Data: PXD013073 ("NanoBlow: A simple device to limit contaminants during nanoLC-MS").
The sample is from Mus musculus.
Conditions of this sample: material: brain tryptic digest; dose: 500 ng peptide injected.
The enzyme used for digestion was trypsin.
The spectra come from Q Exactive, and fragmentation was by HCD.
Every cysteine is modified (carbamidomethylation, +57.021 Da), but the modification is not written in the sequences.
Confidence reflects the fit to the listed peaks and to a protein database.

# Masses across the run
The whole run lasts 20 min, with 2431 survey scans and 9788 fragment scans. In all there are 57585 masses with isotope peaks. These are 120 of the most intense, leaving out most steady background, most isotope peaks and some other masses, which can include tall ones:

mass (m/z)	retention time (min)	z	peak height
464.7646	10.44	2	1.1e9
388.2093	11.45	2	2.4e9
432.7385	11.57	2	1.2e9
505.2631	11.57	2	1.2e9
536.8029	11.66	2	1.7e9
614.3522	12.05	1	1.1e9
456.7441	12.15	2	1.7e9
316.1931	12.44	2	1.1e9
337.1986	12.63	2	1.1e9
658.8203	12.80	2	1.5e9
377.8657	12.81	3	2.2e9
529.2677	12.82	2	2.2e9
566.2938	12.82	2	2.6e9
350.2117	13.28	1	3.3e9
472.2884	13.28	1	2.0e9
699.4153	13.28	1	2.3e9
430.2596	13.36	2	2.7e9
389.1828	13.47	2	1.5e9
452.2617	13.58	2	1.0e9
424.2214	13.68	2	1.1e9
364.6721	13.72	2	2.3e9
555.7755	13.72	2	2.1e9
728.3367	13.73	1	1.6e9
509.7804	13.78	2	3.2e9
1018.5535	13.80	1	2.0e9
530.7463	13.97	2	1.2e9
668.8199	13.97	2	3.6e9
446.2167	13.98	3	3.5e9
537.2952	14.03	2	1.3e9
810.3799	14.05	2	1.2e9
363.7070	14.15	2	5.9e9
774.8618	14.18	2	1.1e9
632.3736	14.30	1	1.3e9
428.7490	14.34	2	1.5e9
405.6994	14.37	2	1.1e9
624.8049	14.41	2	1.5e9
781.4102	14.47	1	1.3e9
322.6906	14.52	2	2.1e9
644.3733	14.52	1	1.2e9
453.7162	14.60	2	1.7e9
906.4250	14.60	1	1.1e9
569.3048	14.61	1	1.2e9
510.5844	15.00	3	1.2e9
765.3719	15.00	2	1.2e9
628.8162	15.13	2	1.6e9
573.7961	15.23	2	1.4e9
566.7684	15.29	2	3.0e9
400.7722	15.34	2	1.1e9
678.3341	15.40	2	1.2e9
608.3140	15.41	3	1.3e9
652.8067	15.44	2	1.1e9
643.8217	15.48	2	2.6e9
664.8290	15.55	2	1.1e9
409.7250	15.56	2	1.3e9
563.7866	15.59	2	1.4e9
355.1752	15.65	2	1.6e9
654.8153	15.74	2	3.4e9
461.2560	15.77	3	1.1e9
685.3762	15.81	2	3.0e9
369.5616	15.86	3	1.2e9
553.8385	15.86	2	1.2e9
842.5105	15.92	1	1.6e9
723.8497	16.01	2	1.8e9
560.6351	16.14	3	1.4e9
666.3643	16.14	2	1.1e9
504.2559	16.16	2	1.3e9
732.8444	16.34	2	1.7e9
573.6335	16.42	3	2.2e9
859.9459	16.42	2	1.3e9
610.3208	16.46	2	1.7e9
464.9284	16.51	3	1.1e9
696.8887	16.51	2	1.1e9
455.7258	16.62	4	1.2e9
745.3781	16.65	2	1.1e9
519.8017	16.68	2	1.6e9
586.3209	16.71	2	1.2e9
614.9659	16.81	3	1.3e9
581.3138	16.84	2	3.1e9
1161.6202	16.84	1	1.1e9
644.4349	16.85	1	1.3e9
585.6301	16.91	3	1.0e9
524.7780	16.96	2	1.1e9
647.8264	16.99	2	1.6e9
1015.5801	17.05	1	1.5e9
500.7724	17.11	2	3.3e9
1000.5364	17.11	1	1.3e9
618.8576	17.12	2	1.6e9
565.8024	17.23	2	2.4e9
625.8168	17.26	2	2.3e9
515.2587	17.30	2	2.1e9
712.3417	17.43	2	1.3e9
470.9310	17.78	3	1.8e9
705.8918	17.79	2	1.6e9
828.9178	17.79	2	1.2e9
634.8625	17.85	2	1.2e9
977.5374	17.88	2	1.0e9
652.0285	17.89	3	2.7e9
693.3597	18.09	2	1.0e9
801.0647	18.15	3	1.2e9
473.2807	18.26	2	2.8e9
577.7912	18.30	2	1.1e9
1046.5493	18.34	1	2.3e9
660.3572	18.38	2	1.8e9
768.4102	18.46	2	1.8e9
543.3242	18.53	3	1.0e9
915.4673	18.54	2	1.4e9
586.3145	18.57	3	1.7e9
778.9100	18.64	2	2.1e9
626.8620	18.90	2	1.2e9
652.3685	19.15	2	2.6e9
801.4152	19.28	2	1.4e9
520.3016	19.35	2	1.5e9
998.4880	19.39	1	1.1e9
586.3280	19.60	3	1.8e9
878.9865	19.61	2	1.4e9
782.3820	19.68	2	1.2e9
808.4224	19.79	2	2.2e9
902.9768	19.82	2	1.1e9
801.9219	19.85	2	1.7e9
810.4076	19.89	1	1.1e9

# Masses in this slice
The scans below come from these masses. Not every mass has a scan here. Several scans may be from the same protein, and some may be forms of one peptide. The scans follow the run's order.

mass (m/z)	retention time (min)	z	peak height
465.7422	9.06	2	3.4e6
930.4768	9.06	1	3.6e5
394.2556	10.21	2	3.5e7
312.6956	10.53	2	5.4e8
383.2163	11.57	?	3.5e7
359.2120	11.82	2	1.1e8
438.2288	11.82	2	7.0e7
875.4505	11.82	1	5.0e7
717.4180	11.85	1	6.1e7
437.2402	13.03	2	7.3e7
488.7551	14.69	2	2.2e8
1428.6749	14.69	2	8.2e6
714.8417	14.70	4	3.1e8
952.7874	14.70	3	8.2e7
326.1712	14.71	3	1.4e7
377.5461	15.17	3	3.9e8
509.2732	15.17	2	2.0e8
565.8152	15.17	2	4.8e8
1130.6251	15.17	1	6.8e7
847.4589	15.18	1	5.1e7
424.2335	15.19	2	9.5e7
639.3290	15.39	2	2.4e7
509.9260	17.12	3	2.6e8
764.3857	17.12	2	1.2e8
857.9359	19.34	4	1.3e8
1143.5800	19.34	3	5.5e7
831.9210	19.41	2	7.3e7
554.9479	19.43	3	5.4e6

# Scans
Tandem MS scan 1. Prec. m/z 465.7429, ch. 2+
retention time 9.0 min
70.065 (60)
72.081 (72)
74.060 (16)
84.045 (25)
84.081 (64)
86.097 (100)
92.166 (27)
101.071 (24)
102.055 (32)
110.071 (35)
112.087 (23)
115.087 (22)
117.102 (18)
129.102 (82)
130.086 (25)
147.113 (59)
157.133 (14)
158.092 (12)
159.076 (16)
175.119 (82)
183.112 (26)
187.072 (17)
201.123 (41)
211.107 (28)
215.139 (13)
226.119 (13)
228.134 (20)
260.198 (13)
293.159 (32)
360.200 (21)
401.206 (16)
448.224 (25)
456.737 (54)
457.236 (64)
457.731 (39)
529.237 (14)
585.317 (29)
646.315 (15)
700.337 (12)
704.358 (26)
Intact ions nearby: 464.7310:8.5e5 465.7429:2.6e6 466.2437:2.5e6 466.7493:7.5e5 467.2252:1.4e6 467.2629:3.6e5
Ion assignments: y1 at 175.12, y5 at 646.32, b4 at 529.24, y1-17 at 158.09, a1 at 101.07, precursor-18(2+) at 456.74, precursor-17(2+) at 457.24, E-18 immonium at 84.05, L/I immonium at 86.10, E immonium at 102.06, R-17 immonium at 112.09
Proposed sequence: QRDELNR
Match confidence: fairly confident
From: Platelet-activating factor acetylhydrolase IB subunit beta (Pafah1b1, P63005)

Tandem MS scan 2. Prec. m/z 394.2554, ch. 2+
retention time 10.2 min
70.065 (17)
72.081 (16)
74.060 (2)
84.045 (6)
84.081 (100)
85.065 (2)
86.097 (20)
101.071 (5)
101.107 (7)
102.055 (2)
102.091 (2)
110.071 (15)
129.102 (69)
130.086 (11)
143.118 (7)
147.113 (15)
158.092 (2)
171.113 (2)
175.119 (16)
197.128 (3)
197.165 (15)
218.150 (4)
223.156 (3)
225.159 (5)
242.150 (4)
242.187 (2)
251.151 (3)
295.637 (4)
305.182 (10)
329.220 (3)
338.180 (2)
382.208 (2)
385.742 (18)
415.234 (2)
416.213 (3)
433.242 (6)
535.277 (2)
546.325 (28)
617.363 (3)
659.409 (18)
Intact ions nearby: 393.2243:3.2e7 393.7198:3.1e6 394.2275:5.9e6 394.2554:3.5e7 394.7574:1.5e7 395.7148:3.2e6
Ion assignments: y1 at 147.11, y2 at 218.15, y3 at 305.18, y4 at 433.24, y5 at 546.33, y6 at 659.41, b2 at 242.19, y1-18 at 129.10, y1-17 at 130.09, y4-18 at 415.23, y4-17 at 416.21, b2-17 at 225.16, a1 at 101.11, precursor-17(2+) at 385.74, Q-17 immonium at 84.05, K-17 immonium at 84.08, L/I immonium at 86.10, Q immonium at 101.07
Proposed sequence: KIIQSAK
Match confidence: confident
From: ATP synthase F(0) complex subunit g, mitochondrial (Atp5mg, Q9CPQ8)

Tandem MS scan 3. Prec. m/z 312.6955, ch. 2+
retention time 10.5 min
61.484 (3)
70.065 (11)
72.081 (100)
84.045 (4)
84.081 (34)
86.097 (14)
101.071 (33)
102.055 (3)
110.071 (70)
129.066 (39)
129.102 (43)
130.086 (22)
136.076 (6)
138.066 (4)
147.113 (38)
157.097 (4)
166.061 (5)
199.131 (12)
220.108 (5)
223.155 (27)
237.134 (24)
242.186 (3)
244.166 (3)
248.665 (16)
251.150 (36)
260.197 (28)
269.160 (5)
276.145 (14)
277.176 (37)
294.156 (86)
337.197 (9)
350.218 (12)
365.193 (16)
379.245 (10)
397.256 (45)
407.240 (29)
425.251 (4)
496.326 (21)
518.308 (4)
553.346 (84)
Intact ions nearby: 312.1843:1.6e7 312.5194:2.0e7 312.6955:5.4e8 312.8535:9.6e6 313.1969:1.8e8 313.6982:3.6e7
Ion assignments: nothing assigned
Proposed sequence: no peptide assigned

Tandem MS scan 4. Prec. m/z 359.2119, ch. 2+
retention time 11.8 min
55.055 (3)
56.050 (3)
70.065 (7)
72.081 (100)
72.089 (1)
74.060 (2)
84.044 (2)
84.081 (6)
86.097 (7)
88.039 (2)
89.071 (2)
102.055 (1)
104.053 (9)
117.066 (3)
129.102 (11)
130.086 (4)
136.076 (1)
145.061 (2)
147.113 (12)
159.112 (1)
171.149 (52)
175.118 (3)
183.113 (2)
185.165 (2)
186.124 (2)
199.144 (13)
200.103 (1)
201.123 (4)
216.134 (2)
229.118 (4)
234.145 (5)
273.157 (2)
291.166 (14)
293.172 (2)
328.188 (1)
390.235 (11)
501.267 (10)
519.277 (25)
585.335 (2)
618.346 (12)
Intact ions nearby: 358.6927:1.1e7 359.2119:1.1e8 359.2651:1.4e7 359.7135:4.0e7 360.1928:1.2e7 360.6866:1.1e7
Ion assignments: y1 at 147.11, y2 at 234.15, y3 at 291.17, y4 at 390.24, y5 at 519.28, y6 at 618.35, b2 at 199.14, b3 at 328.19, y1-18 at 129.10, y1-17 at 130.09, y2-18 at 216.13, y3-18 at 273.16, y5-18 at 501.27, a2 at 171.15, internal GS-28 at 117.07, internal GS at 145.06, internal VE-28 at 201.12, internal VE at 229.12, V immonium at 72.08, E-18 immonium at 84.04, K-17 immonium at 84.08, E immonium at 102.06
Proposed sequence: VVEVGSK
Match confidence: confident
From: Pyruvate kinase PKM (Pkm, P52480)

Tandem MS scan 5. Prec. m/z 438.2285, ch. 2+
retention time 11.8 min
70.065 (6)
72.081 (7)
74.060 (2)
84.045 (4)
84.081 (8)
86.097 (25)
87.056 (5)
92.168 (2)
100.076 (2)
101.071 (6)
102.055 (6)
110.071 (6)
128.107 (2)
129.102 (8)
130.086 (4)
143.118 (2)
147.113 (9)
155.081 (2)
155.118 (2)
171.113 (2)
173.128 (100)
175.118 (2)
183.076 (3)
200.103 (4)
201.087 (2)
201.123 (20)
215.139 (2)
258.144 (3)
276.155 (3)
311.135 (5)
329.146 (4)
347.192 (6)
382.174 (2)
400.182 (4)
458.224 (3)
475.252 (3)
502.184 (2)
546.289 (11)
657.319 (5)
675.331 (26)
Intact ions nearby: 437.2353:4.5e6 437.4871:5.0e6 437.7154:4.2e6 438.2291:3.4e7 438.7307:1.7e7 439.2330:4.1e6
Ion assignments: y1 at 147.11, y2 at 276.16, y3 at 347.19, y4 at 475.25, y5 at 546.29, y6 at 675.33, b2 at 201.12, y1-18 at 129.10, y1-17 at 130.09, y2-18 at 258.14, y4-17 at 458.22, y6-18 at 657.32, a2 at 173.13, internal EA-18 at 183.08, internal AQ at 200.10, internal EA at 201.09, internal EAQ-18 at 311.14, internal EAQ at 329.15, internal EAQA at 400.18, E-18 immonium at 84.05, K-17 immonium at 84.08, L/I immonium at 86.10, Q immonium at 101.07, E immonium at 102.06
Proposed sequence: SLEAQAEK
Match confidence: confident
From: Tropomyosin alpha-3 chain (Tpm3, P21107) (or a close relative)

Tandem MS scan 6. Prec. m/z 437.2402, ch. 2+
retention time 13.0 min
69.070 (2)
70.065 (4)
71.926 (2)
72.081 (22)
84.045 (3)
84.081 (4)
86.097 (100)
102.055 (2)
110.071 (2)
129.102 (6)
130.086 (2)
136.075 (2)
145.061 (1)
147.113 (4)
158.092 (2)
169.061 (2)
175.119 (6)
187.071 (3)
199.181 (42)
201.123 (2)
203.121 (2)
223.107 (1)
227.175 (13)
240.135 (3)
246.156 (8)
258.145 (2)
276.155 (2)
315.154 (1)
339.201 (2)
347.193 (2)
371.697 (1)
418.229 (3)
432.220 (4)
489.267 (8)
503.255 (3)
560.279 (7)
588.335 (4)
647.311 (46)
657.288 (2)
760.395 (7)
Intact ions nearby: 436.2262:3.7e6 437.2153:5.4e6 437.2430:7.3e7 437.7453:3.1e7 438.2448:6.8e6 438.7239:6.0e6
Ion assignments: y1 at 147.11, y2 at 276.16, y3 at 347.19, y4 at 418.23, y5 at 489.27, y6 at 588.34, b2 at 187.07, y1-18 at 129.10, y1-17 at 130.09, b2-18 at 169.06, a1 at 102.06, a3 at 258.15, V immonium at 72.08, E-18 immonium at 84.05, K-17 immonium at 84.08
Proposed sequence: EGVVAAAEK
Match confidence: fairly confident
From: Alpha-synuclein (Snca, O55042) (or a close relative)

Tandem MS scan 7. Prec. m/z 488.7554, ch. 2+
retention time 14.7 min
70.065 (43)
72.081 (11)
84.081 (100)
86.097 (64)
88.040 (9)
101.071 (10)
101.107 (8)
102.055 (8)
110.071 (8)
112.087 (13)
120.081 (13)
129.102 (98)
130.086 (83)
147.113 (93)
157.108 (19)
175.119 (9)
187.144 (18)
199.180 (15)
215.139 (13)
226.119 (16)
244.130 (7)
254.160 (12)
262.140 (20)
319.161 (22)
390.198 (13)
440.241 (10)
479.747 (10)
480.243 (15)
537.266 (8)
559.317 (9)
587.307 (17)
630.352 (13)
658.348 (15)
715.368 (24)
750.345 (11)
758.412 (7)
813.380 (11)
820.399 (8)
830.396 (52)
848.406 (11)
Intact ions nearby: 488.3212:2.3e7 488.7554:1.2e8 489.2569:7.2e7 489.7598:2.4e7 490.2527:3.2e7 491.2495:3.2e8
Ion assignments: y1 at 147.11, y2 at 262.14, y3 at 319.16, y4 at 390.20, y5 at 537.27, y7 at 820.40, b2 at 254.16, b3 at 440.24, b4 at 587.31, b5 at 658.35, b6 at 715.37, b7 at 830.40, y1-18 at 129.10, y1-17 at 130.09, y2-18 at 244.13, a4 at 559.32, a5 at 630.35, precursor-18(2+) at 479.75, precursor-17(2+) at 480.24, P immonium at 70.07, K-17 immonium at 84.08, D immonium at 88.04, K immonium at 101.11, R-17 immonium at 112.09, F immonium at 120.08
Proposed sequence: RPWFAGDK
Match confidence: confident
From: Glutathione S-transferase Mu 1 (Gstm1, P10649) (or a close relative)

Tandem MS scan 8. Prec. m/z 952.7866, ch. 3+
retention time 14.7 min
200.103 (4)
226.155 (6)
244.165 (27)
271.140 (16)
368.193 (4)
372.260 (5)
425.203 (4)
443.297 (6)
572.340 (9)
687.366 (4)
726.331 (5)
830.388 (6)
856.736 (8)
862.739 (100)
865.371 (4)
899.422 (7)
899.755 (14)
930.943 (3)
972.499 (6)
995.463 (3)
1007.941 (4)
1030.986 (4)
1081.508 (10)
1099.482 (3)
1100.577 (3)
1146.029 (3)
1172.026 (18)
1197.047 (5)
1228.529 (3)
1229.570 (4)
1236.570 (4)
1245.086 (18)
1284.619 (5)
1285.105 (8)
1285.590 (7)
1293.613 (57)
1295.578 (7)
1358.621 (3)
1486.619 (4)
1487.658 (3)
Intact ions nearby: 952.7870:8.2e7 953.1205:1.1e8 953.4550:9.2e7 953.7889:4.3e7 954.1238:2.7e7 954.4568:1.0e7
Ion assignments: y2 at 244.17, y3 at 372.26, y4 at 443.30, y5 at 572.34, y6 at 687.37, y9 at 972.50, y17(2+) at 930.94, y18(2+) at 995.46, y19(2+) at 1030.99, y20(2+) at 1081.51, y21(2+) at 1146.03, y23(2+) at 1245.09, y24(2+) at 1293.61, y24(3+) at 862.74, b3 at 271.14, b4 at 368.19, y2-18 at 226.16, y23-17(2+) at 1236.57, internal AQ at 200.10, internal PPTE at 425.20
Proposed sequence: AAQPPTETAESSQAEEEKDAVDEAKPK
Match confidence: confident
From: Neuromodulin (Gap43, P06837)

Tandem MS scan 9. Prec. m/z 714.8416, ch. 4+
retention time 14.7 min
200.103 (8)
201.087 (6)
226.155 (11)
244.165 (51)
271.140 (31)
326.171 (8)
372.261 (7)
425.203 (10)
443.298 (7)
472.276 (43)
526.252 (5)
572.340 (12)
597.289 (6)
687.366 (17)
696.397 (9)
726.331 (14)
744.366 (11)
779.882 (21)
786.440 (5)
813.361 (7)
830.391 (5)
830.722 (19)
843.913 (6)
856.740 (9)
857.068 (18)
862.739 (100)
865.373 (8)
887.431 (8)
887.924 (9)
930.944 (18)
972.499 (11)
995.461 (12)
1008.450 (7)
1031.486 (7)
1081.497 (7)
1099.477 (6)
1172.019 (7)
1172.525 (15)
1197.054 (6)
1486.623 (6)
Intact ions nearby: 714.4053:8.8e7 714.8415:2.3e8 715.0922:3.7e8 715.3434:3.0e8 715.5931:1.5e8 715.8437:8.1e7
Same neutral mass as scan 8, in a different charge state and at about the same time. Recurring here: that scan's y3, y4, y5, y6, y9, y17(2+), y18(2+) and y24(3+).
Ion assignments: y2 at 244.17, y3 at 372.26, y4 at 443.30, y5 at 572.34, y6 at 687.37, y7 at 786.44, y9 at 972.50, y13(2+) at 744.37, y14(2+) at 779.88, y15(2+) at 843.91, y16(2+) at 887.43, y17(2+) at 930.94, y18(2+) at 995.46, y23(3+) at 830.39, y24(3+) at 862.74, b3 at 271.14, y2-18 at 226.16, internal AQ at 200.10, internal AE at 201.09, internal PPTE at 425.20, internal PPTET at 526.25, internal PPTETA at 597.29
Proposed sequence: AAQPPTETAESSQAEEEKDAVDEAKPK
Match confidence: confident
From: Neuromodulin (Gap43, P06837)

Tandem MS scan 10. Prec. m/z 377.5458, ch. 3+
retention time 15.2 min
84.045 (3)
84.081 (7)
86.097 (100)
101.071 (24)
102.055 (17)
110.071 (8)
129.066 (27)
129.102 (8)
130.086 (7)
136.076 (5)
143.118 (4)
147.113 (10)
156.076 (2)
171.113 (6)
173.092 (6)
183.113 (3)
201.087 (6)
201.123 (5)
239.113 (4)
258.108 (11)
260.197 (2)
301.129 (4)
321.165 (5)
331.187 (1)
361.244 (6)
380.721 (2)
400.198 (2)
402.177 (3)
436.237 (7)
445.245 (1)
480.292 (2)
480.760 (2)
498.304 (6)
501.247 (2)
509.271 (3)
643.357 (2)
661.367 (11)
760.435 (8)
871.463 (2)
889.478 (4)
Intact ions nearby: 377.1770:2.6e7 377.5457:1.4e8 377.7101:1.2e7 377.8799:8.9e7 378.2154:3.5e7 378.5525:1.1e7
Ion assignments: y1 at 147.11, y2 at 260.20, y3 at 361.24, y4 at 498.30, y5 at 661.37, y5(2+) at 331.19, y6 at 760.44, y6(2+) at 380.72, y7 at 889.48, y7(2+) at 445.25, y8(2+) at 480.76, y9(2+) at 509.27, b2 at 171.11, y1-18 at 129.10, y1-17 at 130.09, y4-18 at 480.29, y5-18 at 643.36, y7-18 at 871.46, y7-18(2+) at 436.24, a2 at 143.12, internal GA-28 at 101.07, internal GA at 129.07, internal AE-28 at 173.09, internal AE at 201.09, internal HT at 239.11, internal GAE at 258.11, internal YH at 301.13, internal VYH at 400.20, internal YHT at 402.18, internal VYHT at 501.25, E-18 immonium at 84.05, K-17 immonium at 84.08, L/I immonium at 86.10, E immonium at 102.06, H immonium at 110.07, Y immonium at 136.08
Proposed sequence: LGAEVYHTLK
Match confidence: confident
From: Gamma-enolase (Eno2, P17183)

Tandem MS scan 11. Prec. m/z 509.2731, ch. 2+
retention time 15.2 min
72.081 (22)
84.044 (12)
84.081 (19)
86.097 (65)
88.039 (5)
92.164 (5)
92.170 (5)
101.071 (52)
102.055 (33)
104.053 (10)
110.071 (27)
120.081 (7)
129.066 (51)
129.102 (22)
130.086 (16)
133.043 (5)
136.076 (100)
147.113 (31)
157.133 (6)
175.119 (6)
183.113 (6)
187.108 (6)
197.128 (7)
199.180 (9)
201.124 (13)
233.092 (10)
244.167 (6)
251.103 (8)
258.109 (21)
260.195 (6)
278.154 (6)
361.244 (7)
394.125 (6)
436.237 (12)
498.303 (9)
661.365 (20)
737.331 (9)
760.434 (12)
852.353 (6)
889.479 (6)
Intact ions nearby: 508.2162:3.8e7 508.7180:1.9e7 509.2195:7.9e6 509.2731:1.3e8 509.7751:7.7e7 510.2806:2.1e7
Compared with scan 10, the neutral mass is about 113.08 Da lighter. The two peak together, so the shorter may have broken off the longer in the ion source. Recurring here: that scan's y1, y2, y3, y4, y5, y6 and y7.
Ion assignments: y1 at 147.11, y2 at 260.20, y3 at 361.24, y4 at 498.30, y5 at 661.37, y6 at 760.43, y7 at 889.48, b2 at 129.07, b3 at 258.11, y1-18 at 129.10, y1-17 at 130.09, y7-18(2+) at 436.24, a2 at 101.07, V immonium at 72.08, E-18 immonium at 84.04, K-17 immonium at 84.08, L/I immonium at 86.10, E immonium at 102.06, H immonium at 110.07, Y immonium at 136.08
Proposed sequence: GAEVYHTLK
Match confidence: confident
From: Gamma-enolase (Eno2, P17183)

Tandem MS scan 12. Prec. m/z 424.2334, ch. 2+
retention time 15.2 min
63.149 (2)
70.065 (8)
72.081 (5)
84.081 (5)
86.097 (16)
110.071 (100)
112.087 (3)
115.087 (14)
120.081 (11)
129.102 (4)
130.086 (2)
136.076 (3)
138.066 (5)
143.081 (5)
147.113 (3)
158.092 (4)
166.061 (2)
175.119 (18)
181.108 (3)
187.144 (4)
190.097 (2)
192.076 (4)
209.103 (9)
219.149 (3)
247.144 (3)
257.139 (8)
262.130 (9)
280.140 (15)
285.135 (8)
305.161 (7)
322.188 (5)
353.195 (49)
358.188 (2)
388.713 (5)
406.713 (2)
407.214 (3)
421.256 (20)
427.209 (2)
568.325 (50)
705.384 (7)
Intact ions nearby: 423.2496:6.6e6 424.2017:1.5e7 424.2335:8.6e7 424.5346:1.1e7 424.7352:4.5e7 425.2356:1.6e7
Ion assignments: y1 at 175.12, y2 at 322.19, y3 at 421.26, y4 at 568.33, y5 at 705.38, y5(2+) at 353.20, y6(2+) at 388.71, b2 at 143.08, b3 at 280.14, b4 at 427.21, y1-17 at 158.09, y2-17 at 305.16, b3-18 at 262.13, a2 at 115.09, internal AH-28 at 181.11, internal AH at 209.10, internal FV-28 at 219.15, internal FV at 247.14, internal HF-28 at 257.14, internal HF at 285.14, V immonium at 72.08, H immonium at 110.07, R-17 immonium at 112.09, F immonium at 120.08
Proposed sequence: AAHFVFR
Match confidence: confident
From: Neural cell adhesion molecule 1 (Ncam1, P13595)

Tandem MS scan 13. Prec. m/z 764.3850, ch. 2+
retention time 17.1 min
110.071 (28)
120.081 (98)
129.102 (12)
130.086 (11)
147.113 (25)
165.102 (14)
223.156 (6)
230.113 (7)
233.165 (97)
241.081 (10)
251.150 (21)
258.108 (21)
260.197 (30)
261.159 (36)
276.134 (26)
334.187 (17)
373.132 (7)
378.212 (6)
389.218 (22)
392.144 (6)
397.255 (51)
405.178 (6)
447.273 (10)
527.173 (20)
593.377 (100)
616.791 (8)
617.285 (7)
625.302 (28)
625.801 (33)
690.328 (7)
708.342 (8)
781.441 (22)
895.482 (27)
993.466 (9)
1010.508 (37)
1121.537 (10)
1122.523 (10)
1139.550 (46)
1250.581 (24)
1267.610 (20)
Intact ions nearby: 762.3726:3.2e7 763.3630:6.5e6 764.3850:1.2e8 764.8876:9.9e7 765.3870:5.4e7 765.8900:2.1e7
Ion assignments: y1 at 147.11, y2 at 260.20, y3 at 397.26, y5 at 593.38, y7 at 781.44, y8 at 895.48, y9 at 1010.51, y10 at 1139.55, y11 at 1267.61, b2 at 261.16, b3 at 389.22, y1-18 at 129.10, y1-17 at 130.09, y10-18 at 1121.54, y10-17 at 1122.52, y11-18(2+) at 625.30, y11-17(2+) at 625.80, a2 at 233.17, internal HL-28 at 223.16, internal QE-28 at 230.11, internal HL at 251.15, internal QE at 258.11, internal FQ at 276.13, internal PVH at 334.19, internal QED at 373.13, internal FQE at 405.18, internal PVHL at 447.27, H immonium at 110.07, F immonium at 120.08
Proposed sequence: LFQEDNGMPVHLK
Match confidence: confident
From: Cytochrome c oxidase subunit 7A2, mitochondrial (Cox7a2, P48771)

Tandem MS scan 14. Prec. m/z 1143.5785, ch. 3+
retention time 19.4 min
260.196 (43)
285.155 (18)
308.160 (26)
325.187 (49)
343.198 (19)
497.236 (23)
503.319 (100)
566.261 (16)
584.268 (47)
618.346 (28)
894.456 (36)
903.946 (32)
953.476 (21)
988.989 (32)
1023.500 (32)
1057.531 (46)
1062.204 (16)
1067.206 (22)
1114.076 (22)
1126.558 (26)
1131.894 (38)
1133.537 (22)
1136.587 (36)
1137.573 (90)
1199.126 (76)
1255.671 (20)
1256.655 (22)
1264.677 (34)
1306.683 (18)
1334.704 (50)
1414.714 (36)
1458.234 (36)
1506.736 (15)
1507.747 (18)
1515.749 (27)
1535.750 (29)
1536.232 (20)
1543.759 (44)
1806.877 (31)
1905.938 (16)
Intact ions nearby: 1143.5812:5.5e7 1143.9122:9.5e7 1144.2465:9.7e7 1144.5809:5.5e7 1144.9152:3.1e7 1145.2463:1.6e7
Ion assignments: y2 at 260.20, y5 at 503.32, y6 at 618.35, y8 at 894.46, y9 at 1023.50, y10 at 1136.59, y11 at 1264.68, y13 at 1507.75, y16 at 1806.88, y16(2+) at 903.95, y17 at 1905.94, y17(2+) at 953.48, y18(2+) at 988.99, y19(2+) at 1057.53, y20(2+) at 1114.08, y22(2+) at 1199.13, y23(2+) at 1255.67, y25(2+) at 1334.70, y26(2+) at 1414.71, y27(2+) at 1458.23, y29(2+) at 1543.76, y30(3+) at 1067.21, b3 at 343.20, b29(2+) at 1535.75, b3-18 at 325.19, b5-17 at 497.24, b6-17 at 584.27, b15-17 at 1506.74, precursor-18(3+) at 1137.57, internal IGN at 285.16
Proposed sequence: QTIGNSCGTIGLIHAVANNQDKLEFEDGSVLK
Match confidence: confident
From: Ubiquitin carboxyl-terminal hydrolase isozyme L1 (Uchl1, Q9R0P9)

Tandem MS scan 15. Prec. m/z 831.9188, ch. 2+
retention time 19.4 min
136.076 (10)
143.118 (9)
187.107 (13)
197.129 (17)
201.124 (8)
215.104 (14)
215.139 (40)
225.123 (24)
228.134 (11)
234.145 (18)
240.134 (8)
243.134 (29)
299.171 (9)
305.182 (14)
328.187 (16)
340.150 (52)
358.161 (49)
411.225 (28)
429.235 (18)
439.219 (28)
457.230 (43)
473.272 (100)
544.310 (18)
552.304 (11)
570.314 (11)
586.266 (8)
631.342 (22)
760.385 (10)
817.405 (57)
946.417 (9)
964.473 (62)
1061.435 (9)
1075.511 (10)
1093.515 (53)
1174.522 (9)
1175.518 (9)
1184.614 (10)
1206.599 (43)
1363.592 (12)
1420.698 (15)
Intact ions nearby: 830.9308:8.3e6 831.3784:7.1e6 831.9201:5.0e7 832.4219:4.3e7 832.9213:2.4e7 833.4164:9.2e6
Ion assignments: y2 at 234.15, y3 at 305.18, y5 at 473.27, y6 at 544.31, y7 at 631.34, y8 at 760.39, y9 at 817.41, y10 at 964.47, y11 at 1093.52, y12 at 1206.60, y14 at 1420.70, b2 at 243.13, b3 at 358.16, b4 at 457.23, b5 at 570.31, y11-18 at 1075.51, b2-18 at 225.12, b3-18 at 340.15, b4-18 at 439.22, b5-18 at 552.30, a2 at 215.14, a4 at 429.24, internal DV-28 at 187.11, internal DV at 215.10, internal APA at 240.13, internal IDV at 328.19
Proposed sequence: EIDVLEFGESAPAASK
Match confidence: confident
From: Paralemmin-1 (Palm, Q9Z0P4)

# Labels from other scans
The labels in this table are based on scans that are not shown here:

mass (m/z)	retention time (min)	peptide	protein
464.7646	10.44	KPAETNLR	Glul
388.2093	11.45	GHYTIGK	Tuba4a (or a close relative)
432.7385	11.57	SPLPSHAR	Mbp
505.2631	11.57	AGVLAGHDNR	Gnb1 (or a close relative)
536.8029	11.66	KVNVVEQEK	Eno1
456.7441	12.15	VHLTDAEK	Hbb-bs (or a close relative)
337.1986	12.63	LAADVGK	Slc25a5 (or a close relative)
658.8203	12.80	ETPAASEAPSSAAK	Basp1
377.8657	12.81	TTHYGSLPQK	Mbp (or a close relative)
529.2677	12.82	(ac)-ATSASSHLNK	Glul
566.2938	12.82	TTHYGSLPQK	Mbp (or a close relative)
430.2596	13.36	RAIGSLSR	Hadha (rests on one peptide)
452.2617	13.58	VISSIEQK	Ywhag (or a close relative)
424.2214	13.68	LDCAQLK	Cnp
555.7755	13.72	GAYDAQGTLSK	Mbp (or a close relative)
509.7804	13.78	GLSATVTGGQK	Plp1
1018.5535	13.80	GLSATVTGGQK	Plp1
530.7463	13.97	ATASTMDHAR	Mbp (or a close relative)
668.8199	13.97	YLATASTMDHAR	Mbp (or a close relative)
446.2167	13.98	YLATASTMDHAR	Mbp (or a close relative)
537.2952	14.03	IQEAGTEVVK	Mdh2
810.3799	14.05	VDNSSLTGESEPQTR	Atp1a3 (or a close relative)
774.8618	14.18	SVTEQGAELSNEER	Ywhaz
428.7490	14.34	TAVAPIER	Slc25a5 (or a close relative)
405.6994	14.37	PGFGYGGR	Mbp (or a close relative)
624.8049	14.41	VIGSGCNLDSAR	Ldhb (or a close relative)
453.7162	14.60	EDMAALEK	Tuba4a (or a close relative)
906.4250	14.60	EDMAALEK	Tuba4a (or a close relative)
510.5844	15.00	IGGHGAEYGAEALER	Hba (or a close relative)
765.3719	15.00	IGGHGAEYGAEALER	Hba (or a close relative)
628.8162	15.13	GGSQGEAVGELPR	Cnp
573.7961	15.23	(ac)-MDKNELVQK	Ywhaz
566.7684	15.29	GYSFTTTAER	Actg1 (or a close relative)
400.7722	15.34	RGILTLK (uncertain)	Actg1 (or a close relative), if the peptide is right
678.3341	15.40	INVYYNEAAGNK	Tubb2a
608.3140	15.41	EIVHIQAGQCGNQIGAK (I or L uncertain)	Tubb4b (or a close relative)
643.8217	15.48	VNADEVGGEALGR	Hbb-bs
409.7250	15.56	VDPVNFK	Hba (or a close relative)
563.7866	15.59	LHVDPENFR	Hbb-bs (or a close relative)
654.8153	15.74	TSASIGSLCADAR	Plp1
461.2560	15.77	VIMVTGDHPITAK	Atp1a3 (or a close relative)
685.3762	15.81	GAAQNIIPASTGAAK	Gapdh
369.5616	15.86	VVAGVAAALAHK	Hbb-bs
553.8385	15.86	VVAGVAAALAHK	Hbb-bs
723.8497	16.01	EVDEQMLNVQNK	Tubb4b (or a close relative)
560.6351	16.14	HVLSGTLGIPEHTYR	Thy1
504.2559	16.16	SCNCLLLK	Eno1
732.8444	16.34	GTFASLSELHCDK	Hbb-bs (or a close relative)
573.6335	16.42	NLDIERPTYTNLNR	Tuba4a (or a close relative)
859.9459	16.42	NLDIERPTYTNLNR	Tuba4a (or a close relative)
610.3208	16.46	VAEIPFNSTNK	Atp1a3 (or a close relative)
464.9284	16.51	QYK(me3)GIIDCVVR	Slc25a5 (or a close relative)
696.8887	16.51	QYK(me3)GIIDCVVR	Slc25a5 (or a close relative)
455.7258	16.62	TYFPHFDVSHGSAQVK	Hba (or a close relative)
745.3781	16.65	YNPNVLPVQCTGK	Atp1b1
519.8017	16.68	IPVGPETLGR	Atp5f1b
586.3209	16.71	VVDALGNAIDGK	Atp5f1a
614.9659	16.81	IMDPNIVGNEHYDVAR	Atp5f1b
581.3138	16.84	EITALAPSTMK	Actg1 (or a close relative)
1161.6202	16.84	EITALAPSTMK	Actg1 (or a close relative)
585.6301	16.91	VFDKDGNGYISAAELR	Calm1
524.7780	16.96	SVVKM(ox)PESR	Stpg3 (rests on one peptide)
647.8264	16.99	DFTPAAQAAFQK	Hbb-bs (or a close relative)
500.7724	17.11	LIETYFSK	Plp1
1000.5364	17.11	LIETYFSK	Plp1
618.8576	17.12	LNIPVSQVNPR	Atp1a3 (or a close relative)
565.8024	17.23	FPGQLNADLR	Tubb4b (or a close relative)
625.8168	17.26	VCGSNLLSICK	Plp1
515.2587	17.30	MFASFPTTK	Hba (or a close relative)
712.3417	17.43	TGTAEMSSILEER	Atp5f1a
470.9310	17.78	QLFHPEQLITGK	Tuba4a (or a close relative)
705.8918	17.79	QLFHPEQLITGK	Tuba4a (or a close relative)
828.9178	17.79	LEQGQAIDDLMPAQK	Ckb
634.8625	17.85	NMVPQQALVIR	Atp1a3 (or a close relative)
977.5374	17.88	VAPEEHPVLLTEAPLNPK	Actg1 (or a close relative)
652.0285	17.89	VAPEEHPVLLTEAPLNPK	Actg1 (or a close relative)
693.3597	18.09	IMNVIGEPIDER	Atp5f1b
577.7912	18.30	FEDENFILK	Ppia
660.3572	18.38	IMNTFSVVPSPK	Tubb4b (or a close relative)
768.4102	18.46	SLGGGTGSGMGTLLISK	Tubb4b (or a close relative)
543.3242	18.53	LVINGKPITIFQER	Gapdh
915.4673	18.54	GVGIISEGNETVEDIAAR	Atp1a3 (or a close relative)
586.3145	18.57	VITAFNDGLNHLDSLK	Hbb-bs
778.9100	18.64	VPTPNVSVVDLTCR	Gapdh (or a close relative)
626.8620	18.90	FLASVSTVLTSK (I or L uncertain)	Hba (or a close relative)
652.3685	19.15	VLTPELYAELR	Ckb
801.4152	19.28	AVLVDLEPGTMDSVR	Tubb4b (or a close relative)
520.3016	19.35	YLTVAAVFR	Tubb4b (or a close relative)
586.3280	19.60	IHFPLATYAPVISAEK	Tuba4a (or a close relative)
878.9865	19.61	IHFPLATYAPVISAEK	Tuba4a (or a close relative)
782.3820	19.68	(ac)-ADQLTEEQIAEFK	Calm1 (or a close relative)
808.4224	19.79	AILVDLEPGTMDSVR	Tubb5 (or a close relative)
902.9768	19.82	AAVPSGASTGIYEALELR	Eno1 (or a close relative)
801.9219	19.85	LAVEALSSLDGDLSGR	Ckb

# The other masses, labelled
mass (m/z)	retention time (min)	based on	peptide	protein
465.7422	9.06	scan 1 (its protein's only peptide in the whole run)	QRDELNR	Pafah1b1 (rests on one peptide)
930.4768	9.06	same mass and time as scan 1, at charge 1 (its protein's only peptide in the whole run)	QRDELNR	Pafah1b1 (rests on one peptide)
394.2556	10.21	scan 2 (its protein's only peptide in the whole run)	KIIQSAK	Atp5mg (rests on one peptide)
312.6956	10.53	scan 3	no label	-
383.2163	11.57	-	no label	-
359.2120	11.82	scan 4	VVEVGSK	Pkm
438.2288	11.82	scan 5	SLEAQAEK	Tpm3 (or a close relative)
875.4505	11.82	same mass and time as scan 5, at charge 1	SLEAQAEK	Tpm3 (or a close relative)
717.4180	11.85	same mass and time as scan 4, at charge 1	VVEVGSK	Pkm
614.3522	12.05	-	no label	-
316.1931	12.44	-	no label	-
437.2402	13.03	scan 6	EGVVAAAEK	Snca (or a close relative)
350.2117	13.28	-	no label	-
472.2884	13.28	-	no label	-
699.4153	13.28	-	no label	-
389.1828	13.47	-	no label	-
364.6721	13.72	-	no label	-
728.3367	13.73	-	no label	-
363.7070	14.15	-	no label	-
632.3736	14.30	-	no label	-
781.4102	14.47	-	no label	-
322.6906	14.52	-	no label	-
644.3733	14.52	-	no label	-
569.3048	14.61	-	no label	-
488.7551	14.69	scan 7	RPWFAGDK	Gstm1 (or a close relative)
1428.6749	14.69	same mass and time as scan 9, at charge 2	AAQPPTETAESSQAEEEKDAVDEAKPK	Gap43
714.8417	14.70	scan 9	AAQPPTETAESSQAEEEKDAVDEAKPK	Gap43
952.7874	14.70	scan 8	AAQPPTETAESSQAEEEKDAVDEAKPK	Gap43
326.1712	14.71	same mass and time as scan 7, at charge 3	RPWFAGDK	Gstm1 (or a close relative)
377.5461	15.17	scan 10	LGAEVYHTLK	Eno2
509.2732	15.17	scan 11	GAEVYHTLK	Eno2
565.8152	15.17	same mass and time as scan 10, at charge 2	LGAEVYHTLK	Eno2
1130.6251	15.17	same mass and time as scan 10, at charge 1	LGAEVYHTLK	Eno2
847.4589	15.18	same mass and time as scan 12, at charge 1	AAHFVFR	Ncam1
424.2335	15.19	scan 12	AAHFVFR	Ncam1
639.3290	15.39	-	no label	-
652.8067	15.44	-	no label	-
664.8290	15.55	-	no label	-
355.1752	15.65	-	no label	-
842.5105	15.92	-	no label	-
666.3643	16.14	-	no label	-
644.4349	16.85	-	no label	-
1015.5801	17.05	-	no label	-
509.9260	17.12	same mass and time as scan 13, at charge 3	LFQEDNGMPVHLK	Cox7a2
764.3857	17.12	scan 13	LFQEDNGMPVHLK	Cox7a2
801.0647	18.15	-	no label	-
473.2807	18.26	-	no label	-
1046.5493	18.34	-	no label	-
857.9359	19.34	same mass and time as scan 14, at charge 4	QTIGNSCGTIGLIHAVANNQDKLEFEDGSVLK	Uchl1
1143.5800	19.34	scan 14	QTIGNSCGTIGLIHAVANNQDKLEFEDGSVLK	Uchl1
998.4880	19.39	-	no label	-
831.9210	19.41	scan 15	EIDVLEFGESAPAASK	Palm
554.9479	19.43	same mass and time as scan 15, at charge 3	EIDVLEFGESAPAASK	Palm
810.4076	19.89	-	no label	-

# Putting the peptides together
- Scans 10 and 11: 2 peptides of Gamma-enolase (Eno2, P17183). These scans cover residues 184-193 of its 434 residues.